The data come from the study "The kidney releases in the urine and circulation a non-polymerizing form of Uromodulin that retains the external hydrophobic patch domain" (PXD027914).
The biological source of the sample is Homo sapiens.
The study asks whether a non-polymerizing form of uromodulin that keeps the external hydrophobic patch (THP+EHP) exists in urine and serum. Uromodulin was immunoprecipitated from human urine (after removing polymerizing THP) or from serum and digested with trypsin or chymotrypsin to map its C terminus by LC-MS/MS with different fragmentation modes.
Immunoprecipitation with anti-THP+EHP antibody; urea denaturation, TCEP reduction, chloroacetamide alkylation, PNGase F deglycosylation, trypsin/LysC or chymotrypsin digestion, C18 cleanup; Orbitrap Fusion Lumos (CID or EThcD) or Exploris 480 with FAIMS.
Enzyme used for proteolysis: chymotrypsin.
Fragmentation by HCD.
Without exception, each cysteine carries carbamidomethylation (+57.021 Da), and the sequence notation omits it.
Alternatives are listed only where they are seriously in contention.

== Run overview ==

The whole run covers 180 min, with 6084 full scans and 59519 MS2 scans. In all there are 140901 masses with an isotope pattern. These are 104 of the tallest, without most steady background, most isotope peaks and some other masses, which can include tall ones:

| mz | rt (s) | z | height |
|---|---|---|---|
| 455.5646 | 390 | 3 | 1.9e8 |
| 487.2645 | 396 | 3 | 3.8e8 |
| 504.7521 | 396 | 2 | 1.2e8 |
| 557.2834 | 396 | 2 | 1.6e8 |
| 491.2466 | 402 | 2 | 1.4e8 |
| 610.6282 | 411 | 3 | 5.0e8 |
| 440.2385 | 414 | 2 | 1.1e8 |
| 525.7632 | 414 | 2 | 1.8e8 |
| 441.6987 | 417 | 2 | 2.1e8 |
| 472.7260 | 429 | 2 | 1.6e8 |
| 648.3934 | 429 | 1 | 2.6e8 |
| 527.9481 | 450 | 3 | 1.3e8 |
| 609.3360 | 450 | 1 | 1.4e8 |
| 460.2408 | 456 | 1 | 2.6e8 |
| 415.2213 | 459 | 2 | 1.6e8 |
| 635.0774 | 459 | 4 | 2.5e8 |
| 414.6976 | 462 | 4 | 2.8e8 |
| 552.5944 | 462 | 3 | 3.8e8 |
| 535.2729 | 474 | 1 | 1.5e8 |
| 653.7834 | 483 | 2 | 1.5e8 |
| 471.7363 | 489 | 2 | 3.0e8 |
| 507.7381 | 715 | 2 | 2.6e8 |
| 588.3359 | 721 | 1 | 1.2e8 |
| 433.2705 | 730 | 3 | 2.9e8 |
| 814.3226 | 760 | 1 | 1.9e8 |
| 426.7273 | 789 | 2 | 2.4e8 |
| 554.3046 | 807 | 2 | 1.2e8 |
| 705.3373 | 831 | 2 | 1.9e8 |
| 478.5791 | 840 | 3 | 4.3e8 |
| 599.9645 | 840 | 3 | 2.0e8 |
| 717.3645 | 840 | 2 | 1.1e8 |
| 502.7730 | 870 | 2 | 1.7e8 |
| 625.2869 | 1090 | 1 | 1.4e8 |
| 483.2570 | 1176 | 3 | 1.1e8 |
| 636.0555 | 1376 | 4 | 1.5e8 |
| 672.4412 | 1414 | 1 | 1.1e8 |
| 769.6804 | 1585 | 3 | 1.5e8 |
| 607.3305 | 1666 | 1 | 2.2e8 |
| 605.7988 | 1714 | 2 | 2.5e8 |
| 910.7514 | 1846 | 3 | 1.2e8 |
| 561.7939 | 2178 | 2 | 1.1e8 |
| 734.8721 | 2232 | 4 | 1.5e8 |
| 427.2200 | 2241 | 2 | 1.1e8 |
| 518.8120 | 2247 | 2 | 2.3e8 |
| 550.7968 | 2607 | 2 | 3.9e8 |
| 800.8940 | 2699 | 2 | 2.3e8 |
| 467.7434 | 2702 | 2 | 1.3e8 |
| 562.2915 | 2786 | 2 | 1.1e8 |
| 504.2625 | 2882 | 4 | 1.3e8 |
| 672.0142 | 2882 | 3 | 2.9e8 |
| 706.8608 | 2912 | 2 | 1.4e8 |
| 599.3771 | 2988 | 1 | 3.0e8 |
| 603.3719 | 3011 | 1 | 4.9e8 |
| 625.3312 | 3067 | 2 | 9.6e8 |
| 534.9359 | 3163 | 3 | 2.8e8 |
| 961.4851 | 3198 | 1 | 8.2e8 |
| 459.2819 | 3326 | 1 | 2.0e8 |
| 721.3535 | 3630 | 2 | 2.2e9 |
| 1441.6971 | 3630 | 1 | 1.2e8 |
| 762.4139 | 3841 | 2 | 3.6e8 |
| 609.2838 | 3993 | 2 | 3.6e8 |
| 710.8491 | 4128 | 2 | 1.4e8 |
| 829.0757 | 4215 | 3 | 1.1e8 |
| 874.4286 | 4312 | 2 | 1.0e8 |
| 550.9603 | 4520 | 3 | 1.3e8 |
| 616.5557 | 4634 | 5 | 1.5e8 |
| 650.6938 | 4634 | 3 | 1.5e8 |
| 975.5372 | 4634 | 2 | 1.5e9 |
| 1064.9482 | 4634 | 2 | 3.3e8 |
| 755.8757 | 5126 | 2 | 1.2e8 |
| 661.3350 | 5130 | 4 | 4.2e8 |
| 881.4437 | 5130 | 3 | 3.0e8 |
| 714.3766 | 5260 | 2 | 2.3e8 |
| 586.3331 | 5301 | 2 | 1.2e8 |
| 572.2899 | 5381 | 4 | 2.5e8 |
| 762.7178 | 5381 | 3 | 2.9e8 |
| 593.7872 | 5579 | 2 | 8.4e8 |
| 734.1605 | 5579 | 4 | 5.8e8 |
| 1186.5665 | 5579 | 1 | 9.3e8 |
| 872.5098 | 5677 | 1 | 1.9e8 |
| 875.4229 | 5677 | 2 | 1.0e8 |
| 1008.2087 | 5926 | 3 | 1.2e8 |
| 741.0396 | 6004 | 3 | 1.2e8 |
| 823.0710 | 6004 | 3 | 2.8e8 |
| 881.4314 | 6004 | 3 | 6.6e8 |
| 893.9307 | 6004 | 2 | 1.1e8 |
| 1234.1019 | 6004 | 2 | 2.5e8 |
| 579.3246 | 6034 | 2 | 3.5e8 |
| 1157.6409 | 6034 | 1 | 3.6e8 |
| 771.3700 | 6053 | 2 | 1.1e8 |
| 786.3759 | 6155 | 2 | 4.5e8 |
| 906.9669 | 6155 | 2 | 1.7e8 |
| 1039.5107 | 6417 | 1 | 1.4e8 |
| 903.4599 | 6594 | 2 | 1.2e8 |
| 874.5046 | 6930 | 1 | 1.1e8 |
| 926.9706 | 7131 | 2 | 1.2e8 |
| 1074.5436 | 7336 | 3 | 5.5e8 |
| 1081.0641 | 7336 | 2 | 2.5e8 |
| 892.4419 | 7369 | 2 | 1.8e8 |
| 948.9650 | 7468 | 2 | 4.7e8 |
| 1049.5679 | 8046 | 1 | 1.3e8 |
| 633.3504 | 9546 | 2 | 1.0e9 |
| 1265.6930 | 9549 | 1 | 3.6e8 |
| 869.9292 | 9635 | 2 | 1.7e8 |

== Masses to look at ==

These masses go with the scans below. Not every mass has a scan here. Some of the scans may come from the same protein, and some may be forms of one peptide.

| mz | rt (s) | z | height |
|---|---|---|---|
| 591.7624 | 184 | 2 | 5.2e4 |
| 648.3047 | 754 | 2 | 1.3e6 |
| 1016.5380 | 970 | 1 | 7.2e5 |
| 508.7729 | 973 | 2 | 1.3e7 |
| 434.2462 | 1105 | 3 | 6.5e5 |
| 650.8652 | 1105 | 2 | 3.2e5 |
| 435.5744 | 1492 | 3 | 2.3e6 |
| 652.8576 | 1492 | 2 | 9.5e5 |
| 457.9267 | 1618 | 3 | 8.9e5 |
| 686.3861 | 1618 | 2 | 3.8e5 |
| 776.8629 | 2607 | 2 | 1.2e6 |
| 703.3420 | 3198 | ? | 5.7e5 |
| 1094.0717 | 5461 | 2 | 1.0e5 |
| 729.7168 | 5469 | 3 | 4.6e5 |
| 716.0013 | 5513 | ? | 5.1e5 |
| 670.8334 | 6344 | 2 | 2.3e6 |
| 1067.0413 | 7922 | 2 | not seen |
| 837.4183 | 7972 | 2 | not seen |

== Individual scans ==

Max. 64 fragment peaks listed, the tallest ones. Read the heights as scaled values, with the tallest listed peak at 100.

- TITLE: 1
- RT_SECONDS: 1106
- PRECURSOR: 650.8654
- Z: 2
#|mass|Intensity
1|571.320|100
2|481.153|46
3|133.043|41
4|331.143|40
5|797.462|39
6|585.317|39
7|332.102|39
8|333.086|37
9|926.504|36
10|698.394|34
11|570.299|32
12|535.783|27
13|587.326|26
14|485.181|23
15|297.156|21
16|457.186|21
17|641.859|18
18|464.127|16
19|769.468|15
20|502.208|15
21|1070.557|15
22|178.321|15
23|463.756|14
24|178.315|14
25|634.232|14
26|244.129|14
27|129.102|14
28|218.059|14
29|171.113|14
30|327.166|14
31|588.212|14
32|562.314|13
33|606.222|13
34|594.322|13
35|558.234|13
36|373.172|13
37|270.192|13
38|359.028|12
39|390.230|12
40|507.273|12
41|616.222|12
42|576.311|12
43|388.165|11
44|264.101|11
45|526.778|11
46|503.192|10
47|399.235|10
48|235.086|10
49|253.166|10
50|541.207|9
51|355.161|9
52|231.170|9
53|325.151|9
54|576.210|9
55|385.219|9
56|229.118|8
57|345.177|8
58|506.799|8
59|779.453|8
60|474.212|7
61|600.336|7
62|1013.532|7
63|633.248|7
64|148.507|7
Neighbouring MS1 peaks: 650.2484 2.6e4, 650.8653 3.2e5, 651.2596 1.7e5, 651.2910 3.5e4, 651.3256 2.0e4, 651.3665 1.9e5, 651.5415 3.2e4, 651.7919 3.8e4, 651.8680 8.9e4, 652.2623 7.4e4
Explained peaks: 231.170 = y(2); 244.129 = SGV internal; 253.166 = b(2)-NH3; 270.192 = b(2); 373.172 = VESG internal; 385.219 = b(3); 390.230 = b(7)-H2O^2; 399.235 = b(7)^2; 463.756 = b(8)^2; 507.273 = b(9)^2; 526.778 = b(10)-H2O^2; 535.783 = b(10)^2; 570.299 = b(5); 576.311 = b(11)-H2O^2; 585.317 = b(11)^2; 594.322 = y(11)^2; 641.859 = prec-H2O^2; 698.394 = b(6); 769.468 = a(7); 779.453 = b(7)-H2O; 797.462 = b(7); 926.504 = b(8); 1013.532 = b(9); 1070.557 = b(10)
Proposed peptides: {"LRDGQKVESGVL": 0.99}

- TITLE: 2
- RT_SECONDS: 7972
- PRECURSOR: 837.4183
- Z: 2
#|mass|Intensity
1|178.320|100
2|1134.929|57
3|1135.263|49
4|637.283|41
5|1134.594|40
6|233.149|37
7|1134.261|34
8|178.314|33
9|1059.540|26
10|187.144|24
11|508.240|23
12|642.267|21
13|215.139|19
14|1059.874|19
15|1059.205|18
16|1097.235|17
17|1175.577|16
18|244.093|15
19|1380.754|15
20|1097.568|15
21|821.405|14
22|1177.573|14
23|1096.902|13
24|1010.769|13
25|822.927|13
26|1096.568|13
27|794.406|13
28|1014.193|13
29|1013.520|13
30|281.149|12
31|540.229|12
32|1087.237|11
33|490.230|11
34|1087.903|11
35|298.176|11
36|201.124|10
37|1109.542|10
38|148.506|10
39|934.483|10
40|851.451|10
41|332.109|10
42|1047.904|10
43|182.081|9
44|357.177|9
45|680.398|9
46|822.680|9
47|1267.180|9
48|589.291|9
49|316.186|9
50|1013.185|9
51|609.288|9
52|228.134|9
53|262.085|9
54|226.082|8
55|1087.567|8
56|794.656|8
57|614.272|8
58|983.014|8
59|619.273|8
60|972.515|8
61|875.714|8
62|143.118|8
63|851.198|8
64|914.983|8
Explained peaks: 182.081 = y(1); 187.144 = a(2); 215.139 = b(2); 281.149 = y(2); 298.176 = b(3)-H2O; 316.186 = b(3); 1175.577 = b(11)
Proposed peptides: {"TLTISSLQSEDFAVY": 0.90}

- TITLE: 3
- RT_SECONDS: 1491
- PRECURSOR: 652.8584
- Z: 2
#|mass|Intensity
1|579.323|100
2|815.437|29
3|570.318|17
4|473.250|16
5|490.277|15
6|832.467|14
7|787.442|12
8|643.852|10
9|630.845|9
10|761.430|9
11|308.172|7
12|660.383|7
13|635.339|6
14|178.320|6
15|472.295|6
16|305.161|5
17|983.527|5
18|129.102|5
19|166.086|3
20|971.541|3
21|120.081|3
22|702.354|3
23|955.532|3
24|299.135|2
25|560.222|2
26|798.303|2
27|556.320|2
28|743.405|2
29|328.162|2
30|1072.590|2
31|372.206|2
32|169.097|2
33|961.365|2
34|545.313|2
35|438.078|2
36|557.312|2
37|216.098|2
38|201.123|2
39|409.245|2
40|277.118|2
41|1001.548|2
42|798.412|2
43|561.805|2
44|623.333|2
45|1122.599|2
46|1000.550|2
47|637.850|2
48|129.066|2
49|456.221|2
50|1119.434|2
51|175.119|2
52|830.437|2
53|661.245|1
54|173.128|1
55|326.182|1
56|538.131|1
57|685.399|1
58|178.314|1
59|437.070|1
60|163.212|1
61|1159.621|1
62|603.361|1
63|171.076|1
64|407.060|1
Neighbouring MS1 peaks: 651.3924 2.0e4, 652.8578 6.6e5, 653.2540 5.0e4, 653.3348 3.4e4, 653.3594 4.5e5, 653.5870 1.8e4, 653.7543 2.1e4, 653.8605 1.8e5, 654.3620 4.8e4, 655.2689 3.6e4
Explained peaks: 120.081 = Imm-F; 129.066 = b(2); 166.086 = y(1); 169.097 = PA internal; 216.098 = b(3); 299.135 = b(4)-H2O; 305.161 = y(2)-NH3; 456.221 = b(5)-NH3; 473.250 = b(5); 490.277 = y(4); 545.313 = y(10)^2; 561.805 = b(12)-NH3^2; 570.318 = b(12)^2; 603.361 = y(5); 643.852 = prec-H2O^2; 660.383 = y(6); 702.354 = b(8); 761.430 = y(7); 787.442 = a(9); 798.412 = b(9)-NH3; 815.437 = b(9); 832.467 = y(8); 955.532 = a(11); 971.541 = y(9)-NH3; 983.527 = b(11); 1072.590 = y(10)-NH3; 1122.599 = b(12)-NH3; 1159.621 = y(11)-NH3
Proposed peptides: {"GASTRATGIPARF": 0.99}

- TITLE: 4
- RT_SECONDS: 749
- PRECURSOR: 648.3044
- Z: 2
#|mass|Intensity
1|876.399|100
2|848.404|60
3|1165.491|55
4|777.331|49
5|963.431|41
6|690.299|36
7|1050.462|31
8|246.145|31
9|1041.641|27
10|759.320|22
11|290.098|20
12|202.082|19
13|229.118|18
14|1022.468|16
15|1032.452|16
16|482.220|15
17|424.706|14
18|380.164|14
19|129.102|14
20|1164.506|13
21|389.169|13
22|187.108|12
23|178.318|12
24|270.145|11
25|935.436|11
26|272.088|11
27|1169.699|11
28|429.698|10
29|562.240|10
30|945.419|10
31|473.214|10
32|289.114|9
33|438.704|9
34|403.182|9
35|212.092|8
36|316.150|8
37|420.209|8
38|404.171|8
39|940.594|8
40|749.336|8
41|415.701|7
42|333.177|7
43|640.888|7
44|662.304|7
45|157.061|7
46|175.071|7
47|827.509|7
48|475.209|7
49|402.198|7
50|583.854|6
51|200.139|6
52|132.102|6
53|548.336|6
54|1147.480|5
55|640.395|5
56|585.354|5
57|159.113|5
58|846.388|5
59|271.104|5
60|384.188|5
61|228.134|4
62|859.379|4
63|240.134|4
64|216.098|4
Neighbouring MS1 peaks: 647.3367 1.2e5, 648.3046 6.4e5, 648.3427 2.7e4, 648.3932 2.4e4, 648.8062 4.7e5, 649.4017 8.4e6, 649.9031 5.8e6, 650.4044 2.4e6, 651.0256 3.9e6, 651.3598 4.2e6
Explained peaks: 132.102 = y(1); 157.061 = SS-H2O internal; 159.113 = SV-CO internal; 175.071 = SS internal; 187.108 = SV internal; 202.082 = SN internal; 216.098 = SQ internal; 228.134 = y(2)-H2O; 229.118 = y(2)-NH3; 246.145 = y(2); 271.104 = SSN-H2O internal; 289.114 = SSN internal; 316.150 = y(3)-NH3; 333.177 = y(3); 380.164 = b(7)-H2O^2; 389.169 = b(7)^2; 402.198 = y(4)-H2O; 403.182 = y(4)-NH3; 404.171 = b(3); 420.209 = y(4); 429.698 = b(8)-H2O^2; 438.704 = b(8)^2; 473.214 = b(9)-H2O^2; 475.209 = b(4); 482.220 = b(9)^2; 562.240 = b(5); 662.304 = a(6); 690.299 = b(6); 749.336 = a(7); 759.320 = b(7)-H2O; 777.331 = b(7); 848.404 = a(8); 859.379 = b(8)-NH3; 876.399 = b(8); 935.436 = a(9); 945.419 = b(9)-H2O; 963.431 = b(9); 1022.468 = a(10); 1032.452 = b(10)-H2O; 1050.462 = b(10); 1147.480 = b(11)-NH3; 1164.506 = b(11)
Proposed peptides: {"SCRASQSVSSNL": 0.99}

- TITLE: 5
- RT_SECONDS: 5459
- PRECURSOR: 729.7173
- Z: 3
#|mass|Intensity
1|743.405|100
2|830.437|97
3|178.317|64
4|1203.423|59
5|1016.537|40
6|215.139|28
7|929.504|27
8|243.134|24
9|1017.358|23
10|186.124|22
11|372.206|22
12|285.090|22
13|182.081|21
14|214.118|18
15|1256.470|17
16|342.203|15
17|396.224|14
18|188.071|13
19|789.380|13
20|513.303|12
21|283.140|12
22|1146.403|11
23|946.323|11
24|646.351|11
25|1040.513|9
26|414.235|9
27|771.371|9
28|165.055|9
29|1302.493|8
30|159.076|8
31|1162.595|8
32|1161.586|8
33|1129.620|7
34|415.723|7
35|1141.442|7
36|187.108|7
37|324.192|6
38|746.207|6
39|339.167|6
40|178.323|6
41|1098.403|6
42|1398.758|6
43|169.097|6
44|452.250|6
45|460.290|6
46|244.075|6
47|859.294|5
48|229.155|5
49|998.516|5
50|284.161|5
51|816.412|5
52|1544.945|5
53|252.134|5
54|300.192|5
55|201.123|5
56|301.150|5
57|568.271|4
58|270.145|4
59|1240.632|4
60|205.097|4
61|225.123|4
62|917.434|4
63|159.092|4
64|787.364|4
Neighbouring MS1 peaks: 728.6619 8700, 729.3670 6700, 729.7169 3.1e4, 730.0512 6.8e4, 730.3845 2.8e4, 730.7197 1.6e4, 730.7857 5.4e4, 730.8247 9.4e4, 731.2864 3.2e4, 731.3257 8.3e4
Explained peaks: 169.097 = PA internal; 187.108 = SV internal; 201.123 = LS internal; 215.139 = a(2); 225.123 = b(2)-H2O; 243.134 = b(2); 252.134 = PAT-H2O internal; 270.145 = PAT internal; 284.161 = VSP internal; 300.192 = LSV internal; 324.192 = b(3)-H2O; 342.203 = b(3); 372.206 = y(7)^2; 415.723 = y(8)^2; 460.290 = y(4); 646.351 = y(6); 743.405 = y(7); 771.371 = b(7)-H2O; 789.380 = b(7); 830.437 = y(8); 929.504 = y(9); 1016.537 = y(10); 1040.513 = b(10)-H2O; 1129.620 = y(11); 1240.632 = b(12)-H2O; 1398.758 = y(14)
Proposed peptides: {"EIVMTQSPATLSVSPGERATL": 0.99}

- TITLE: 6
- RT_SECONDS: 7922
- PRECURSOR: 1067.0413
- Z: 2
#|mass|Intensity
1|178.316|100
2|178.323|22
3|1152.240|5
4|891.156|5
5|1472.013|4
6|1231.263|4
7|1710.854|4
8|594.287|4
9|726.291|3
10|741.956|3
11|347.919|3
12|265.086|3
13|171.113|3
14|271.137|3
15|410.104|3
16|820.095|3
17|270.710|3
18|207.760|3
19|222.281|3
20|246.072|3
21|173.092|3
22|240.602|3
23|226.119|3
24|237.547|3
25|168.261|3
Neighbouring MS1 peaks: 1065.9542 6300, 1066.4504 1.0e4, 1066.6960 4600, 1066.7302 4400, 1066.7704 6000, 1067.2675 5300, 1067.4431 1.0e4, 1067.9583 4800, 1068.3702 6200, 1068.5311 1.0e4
Explained peaks: none made
Proposed peptides: no confident match

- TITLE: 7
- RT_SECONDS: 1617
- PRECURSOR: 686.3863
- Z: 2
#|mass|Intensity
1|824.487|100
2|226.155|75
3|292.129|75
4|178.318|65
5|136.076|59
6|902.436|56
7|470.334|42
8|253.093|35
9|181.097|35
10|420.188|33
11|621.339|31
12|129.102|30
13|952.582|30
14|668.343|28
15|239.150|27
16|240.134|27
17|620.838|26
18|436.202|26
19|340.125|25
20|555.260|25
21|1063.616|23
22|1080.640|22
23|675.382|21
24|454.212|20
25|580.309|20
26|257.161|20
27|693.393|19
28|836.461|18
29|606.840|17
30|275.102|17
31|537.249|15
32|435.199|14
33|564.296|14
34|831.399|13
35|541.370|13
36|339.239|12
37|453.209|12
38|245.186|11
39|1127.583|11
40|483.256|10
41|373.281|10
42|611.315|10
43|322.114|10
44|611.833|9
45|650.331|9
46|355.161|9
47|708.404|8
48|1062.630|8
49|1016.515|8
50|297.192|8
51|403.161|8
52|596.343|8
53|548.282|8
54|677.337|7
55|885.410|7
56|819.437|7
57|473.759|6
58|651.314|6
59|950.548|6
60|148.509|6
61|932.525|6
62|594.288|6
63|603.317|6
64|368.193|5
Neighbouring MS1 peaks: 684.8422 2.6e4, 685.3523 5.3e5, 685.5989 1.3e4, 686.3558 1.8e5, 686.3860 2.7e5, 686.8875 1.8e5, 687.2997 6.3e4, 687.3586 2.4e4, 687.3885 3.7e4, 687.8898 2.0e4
Explained peaks: 136.076 = Imm-Y; 245.186 = y(2); 257.161 = GKA internal; 275.102 = b(2)-NH3; 292.129 = b(2); 297.192 = KAP internal; 403.161 = b(3)-NH3; 420.188 = b(3); 548.282 = b(4); 564.296 = b(10)^2; 580.309 = PGKAPE internal; 596.343 = y(11)-NH3^2; 611.833 = b(11)-H2O^2; 620.838 = b(11)^2; 621.339 = b(11)^2 13C; 824.487 = y(8); 952.582 = y(9); 1062.630 = y(10)-H2O; 1063.616 = y(10)-NH3; 1080.640 = y(10); 1127.583 = b(10)
Proposed peptides: {"YQQKPGKAPELL": 0.90}

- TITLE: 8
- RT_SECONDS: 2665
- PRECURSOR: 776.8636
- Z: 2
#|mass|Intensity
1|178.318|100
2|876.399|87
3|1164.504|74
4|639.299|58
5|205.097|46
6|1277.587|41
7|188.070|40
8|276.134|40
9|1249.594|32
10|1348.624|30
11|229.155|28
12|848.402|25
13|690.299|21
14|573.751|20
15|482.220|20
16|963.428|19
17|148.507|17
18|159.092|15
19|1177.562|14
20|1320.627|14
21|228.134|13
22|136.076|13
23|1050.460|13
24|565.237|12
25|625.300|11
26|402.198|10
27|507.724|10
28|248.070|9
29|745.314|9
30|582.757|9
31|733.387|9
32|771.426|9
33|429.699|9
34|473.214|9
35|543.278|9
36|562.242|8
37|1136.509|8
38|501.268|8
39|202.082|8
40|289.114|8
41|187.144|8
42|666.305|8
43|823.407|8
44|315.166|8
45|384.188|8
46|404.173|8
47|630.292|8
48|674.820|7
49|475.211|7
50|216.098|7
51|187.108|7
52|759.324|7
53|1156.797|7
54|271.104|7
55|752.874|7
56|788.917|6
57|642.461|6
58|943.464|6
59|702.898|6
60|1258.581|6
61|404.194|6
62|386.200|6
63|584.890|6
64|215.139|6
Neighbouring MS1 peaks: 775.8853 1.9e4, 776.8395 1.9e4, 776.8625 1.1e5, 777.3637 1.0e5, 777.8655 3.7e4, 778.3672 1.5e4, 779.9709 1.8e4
Relative to scan 4, the neutral mass is about 257.12 Da heavier. Shared peaks include that scan's b(4), b(5), b(6), b(8), b(9), b(9)^2, b(10) and b(11).
Explained peaks: 159.092 = Imm-W; 187.108 = SV internal; 202.082 = SN internal; 205.097 = y(1); 216.098 = SQ internal; 228.134 = NL internal; 248.070 = b(2); 271.104 = SSN-H2O internal; 276.134 = y(2); 289.114 = SSN internal; 315.166 = QSV internal; 402.198 = SQSV internal; 404.173 = b(3); 429.699 = b(8)-H2O^2; 473.214 = b(9)-H2O^2; 475.211 = b(4); 482.220 = b(9)^2; 562.242 = b(5); 573.751 = b(11)-H2O^2; 582.757 = b(11)^2; 630.292 = b(12)-H2O^2; 639.299 = b(12)^2; 666.305 = b(13)-NH3^2; 674.820 = b(13)^2; 690.299 = b(6); 759.324 = b(7)-H2O; 848.402 = a(8); 876.399 = b(8); 963.428 = b(9); 1050.460 = b(10); 1136.509 = a(11); 1164.504 = b(11); 1249.594 = a(12); 1277.587 = b(12); 1320.627 = a(13); 1348.624 = b(13)
Proposed peptides: {"SCRASQSVSSNLAW": 0.99}

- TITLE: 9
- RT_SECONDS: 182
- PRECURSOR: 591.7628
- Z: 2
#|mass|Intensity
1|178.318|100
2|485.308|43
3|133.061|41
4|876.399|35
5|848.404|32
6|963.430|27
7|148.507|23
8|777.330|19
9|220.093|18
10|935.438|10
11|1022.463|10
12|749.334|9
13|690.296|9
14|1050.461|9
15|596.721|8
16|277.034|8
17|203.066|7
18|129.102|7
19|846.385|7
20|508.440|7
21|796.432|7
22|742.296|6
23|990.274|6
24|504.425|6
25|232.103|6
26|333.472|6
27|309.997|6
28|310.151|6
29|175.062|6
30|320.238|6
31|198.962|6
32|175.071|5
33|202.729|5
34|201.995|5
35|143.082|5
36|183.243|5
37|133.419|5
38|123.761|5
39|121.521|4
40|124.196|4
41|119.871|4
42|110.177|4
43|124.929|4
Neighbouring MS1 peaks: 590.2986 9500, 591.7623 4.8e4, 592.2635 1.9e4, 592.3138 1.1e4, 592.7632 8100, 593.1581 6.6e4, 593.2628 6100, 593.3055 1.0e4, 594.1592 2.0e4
Against scan 4, the neutral mass is about 113.08 Da lighter. Recurring here: scan 4's b(6), b(7), b(8), b(9) and b(10). Moved by the same mass: that scan's y(2) to 133.061 (y(1) here), y(3) to 220.093 (y(2) here).
Explained peaks: 133.061 = y(1); 203.066 = y(2)-NH3; 220.093 = y(2); 690.296 = b(6); 749.334 = a(7); 777.330 = b(7); 848.404 = a(8); 876.399 = b(8); 935.438 = a(9); 963.430 = b(9); 1022.463 = a(10); 1050.461 = b(10)
Proposed peptides: {"SCRASQSVSSN": 0.99}

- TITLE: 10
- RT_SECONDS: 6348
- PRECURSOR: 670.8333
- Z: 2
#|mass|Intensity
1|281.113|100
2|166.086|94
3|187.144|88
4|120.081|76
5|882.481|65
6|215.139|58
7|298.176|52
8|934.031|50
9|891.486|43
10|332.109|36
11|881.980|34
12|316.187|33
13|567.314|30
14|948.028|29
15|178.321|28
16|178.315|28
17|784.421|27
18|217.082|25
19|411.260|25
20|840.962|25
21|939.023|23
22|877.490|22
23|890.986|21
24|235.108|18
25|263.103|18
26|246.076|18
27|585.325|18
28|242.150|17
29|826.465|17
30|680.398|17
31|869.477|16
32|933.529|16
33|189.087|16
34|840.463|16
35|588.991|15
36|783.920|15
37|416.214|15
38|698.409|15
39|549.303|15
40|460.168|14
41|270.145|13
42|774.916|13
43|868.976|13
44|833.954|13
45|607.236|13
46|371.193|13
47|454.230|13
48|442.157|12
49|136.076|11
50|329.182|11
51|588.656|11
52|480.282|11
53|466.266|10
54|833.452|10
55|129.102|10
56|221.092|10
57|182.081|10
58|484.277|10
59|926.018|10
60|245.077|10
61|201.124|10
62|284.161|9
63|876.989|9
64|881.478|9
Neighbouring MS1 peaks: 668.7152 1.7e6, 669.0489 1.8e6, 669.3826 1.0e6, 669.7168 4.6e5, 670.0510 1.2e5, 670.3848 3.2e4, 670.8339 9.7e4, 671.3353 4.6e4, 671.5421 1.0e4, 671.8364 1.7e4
Explained peaks: 120.081 = Imm-F; 166.086 = y(1); 187.144 = a(2); 215.139 = b(2); 263.103 = y(2)-H2O; 281.113 = y(2); 298.176 = b(3)-H2O; 316.187 = b(3); 329.182 = SLQ internal; 332.109 = SED internal; 411.260 = b(4)-H2O; 416.214 = SSLQ internal; 460.168 = QSED internal; 585.325 = b(6)-H2O; 607.236 = y(5)-H2O; 698.409 = b(7)-H2O; 826.465 = b(8)-H2O
Proposed peptides: {"TLTISSLQSEDF": 0.90}

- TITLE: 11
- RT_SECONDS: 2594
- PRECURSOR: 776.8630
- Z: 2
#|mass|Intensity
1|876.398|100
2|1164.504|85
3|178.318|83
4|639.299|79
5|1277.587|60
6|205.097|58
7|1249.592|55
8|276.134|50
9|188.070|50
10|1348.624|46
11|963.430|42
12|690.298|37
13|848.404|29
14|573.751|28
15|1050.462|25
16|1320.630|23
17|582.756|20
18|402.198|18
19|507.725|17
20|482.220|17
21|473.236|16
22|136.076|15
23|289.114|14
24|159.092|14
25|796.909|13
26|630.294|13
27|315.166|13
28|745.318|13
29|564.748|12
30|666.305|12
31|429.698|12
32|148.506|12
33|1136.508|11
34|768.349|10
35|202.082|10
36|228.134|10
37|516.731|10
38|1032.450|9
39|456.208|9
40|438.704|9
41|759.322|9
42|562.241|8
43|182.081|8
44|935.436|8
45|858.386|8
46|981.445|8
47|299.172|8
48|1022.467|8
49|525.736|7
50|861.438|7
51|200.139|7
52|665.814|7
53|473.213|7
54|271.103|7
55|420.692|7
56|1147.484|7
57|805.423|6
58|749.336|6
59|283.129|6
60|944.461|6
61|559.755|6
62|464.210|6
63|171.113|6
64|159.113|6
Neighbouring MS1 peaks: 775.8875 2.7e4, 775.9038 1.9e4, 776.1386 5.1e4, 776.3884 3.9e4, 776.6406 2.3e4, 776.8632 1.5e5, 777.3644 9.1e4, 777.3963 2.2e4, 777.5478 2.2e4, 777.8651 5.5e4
Same precursor as scan 8. Shared peaks include that scan's b(10), b(11), b(11)^2, b(12), b(12)^2, b(13), y(1) and y(2).
Explained peaks: 159.092 = Imm-W; 200.139 = NL-CO internal; 202.082 = SN internal; 205.097 = y(1); 228.134 = NL internal; 271.103 = SSN-H2O internal; 276.134 = y(2); 289.114 = SSN internal; 299.172 = NLA internal; 315.166 = QSV internal; 402.198 = SQSV internal; 429.698 = b(8)-H2O^2; 438.704 = b(8)^2; 473.213 = b(9)-H2O^2; 482.220 = b(9)^2; 516.731 = b(10)-H2O^2; 525.736 = b(10)^2; 562.241 = b(5); 573.751 = b(11)-H2O^2; 582.756 = b(11)^2; 630.294 = b(12)-H2O^2; 639.299 = b(12)^2; 665.814 = b(13)-H2O^2; 666.305 = b(13)-NH3^2; 690.298 = b(6); 759.322 = b(7)-H2O; 768.349 = prec-NH3^2; 848.404 = a(8); 858.386 = b(8)-H2O; 876.398 = b(8); 935.436 = a(9); 963.430 = b(9); 1022.467 = a(10); 1032.450 = b(10)-H2O; 1050.462 = b(10); 1136.508 = a(11); 1147.484 = b(11)-NH3; 1164.504 = b(11); 1249.592 = a(12); 1277.587 = b(12); 1320.630 = a(13); 1348.624 = b(13)
Proposed peptides: {"SCRASQSVSSNLAW": 0.99}

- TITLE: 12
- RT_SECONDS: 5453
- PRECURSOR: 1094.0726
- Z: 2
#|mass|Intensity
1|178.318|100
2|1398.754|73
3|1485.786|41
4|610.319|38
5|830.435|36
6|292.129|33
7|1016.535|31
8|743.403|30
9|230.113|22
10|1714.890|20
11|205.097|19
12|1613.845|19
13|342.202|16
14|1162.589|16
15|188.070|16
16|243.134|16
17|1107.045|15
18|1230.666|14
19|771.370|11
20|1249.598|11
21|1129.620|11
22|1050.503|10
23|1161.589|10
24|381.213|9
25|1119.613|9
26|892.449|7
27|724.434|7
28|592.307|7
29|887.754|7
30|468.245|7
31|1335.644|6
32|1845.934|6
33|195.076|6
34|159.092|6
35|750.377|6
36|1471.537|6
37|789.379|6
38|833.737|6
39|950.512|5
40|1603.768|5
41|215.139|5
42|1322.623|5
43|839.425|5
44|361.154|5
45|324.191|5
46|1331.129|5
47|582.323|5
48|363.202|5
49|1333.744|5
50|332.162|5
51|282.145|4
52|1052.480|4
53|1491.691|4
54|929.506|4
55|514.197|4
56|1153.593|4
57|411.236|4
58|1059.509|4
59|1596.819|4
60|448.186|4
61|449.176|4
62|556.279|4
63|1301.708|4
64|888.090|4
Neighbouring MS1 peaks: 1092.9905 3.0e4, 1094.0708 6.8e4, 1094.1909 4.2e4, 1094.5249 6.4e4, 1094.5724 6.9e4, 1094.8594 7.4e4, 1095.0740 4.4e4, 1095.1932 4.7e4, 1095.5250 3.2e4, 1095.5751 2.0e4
The same neutral mass as scan 5, in a different charge state and at about the same time. Shared peaks include scan 5's b(3), b(7), y(7), y(8), y(9), y(10), y(11) and y(14).
Explained peaks: 215.139 = a(2); 230.113 = TQ internal; 243.134 = b(2); 324.191 = b(3)-H2O; 332.162 = VMT internal; 342.202 = b(3); 361.154 = MTQ internal; 448.186 = MTQS internal; 556.279 = b(5)-H2O; 743.403 = y(7); 771.370 = b(7)-H2O; 789.379 = b(7); 830.435 = y(8); 929.506 = y(9); 1016.535 = y(10); 1129.620 = y(11); 1153.593 = b(11)-H2O; 1230.666 = y(12); 1301.708 = y(13); 1398.754 = y(14); 1485.786 = y(15); 1596.819 = y(16)-NH3; 1613.845 = y(16); 1714.890 = y(17); 1845.934 = y(18)
Proposed peptides: {"EIVMTQSPATLSVSPGERATL": 0.99}

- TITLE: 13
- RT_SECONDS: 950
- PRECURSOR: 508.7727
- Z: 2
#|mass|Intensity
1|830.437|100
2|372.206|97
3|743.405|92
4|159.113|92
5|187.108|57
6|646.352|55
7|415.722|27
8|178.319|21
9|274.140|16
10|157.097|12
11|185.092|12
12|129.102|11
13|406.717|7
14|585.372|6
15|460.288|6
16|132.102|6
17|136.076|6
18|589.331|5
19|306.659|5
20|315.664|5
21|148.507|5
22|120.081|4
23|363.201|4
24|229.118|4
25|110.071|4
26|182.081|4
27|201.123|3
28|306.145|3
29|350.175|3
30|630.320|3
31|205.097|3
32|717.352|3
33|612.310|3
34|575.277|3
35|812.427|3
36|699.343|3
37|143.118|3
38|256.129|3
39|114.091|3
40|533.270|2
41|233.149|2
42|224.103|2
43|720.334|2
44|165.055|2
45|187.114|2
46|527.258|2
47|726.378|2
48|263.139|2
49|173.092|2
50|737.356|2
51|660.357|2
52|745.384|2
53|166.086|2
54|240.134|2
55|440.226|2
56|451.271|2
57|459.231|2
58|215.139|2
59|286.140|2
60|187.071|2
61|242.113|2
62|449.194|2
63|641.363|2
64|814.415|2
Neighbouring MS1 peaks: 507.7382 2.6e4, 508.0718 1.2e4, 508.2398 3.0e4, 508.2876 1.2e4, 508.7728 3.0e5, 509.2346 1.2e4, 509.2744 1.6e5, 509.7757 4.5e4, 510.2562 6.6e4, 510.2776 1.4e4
Relative to scan 5, this peptide measures about 1170.60 Da lighter. Shared peaks include that scan's y(4), y(6), y(7), y(7)^2, y(8) and y(8)^2.
Explained peaks: 114.091 = y(1)-H2O; 132.102 = y(1); 157.097 = SP-CO internal; 159.113 = a(2); 173.092 = AT internal; 185.092 = SP internal; 187.071 = GE internal; 187.108 = b(2); 215.139 = y(2)-H2O; 224.103 = SPG-H2O internal; 233.149 = y(2); 242.113 = SPG internal; 256.129 = b(3)-H2O; 274.140 = b(3); 363.201 = y(7)-H2O^2; 372.206 = y(7)^2; 406.717 = y(8)-H2O^2; 415.722 = y(8)^2; 440.226 = PGER internal; 460.288 = y(4); 589.331 = y(5); 612.310 = PGERAT internal; 646.352 = y(6); 726.378 = y(7)-NH3; 743.405 = y(7); 812.427 = y(8)-H2O; 830.437 = y(8)
Proposed peptides: {"SVSPGERATL": 0.99}

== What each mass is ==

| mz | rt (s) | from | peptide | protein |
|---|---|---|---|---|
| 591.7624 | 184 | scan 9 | SCRASQSVSSN | IGKV3-15 (or a close relative) |
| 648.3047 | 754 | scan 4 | SCRASQSVSSNL | IGKV3-15 (or a close relative) |
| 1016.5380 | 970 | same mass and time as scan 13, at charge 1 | SVSPGERATL | IGKV3-15 (or a close relative) |
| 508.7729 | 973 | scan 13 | SVSPGERATL | IGKV3-15 (or a close relative) |
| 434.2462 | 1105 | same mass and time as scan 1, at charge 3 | LRDGQKVESGVL | - |
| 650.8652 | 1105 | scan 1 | LRDGQKVESGVL | - |
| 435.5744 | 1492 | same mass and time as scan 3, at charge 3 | GASTRATGIPARF | IGKV3-15 (or a close relative) |
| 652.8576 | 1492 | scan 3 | GASTRATGIPARF | IGKV3-15 (or a close relative) |
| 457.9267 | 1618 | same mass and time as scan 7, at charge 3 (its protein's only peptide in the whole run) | YQQKPGKAPELL | IGKV1D-8 (rests on one peptide) |
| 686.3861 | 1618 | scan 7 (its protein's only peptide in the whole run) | YQQKPGKAPELL | IGKV1D-8 (rests on one peptide) |
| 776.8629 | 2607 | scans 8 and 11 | SCRASQSVSSNLAW | IGKV3-15 (or a close relative) |
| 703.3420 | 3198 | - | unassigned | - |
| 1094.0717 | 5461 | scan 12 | EIVMTQSPATLSVSPGERATL | IGKV3-15 (or a close relative) |
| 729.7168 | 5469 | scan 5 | EIVMTQSPATLSVSPGERATL | IGKV3-15 (or a close relative) |
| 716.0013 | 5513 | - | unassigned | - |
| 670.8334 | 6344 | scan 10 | TLTISSLQSEDF | IGKV3-15 |
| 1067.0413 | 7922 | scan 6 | unassigned | - |
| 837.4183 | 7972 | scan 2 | TLTISSLQSEDFAVY | IGKV3-15 |

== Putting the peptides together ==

- Scans 2, 3, 4, 5, 8, 9, 10, 11, 12 and 13: 8 peptides of Immunoglobulin kappa variable 3-15 (IGKV3-15, P01624). These scans cover residues 21-55, 70-82 and 92-106 of its 115 residues. 6 of the peptides could also come from a close relative.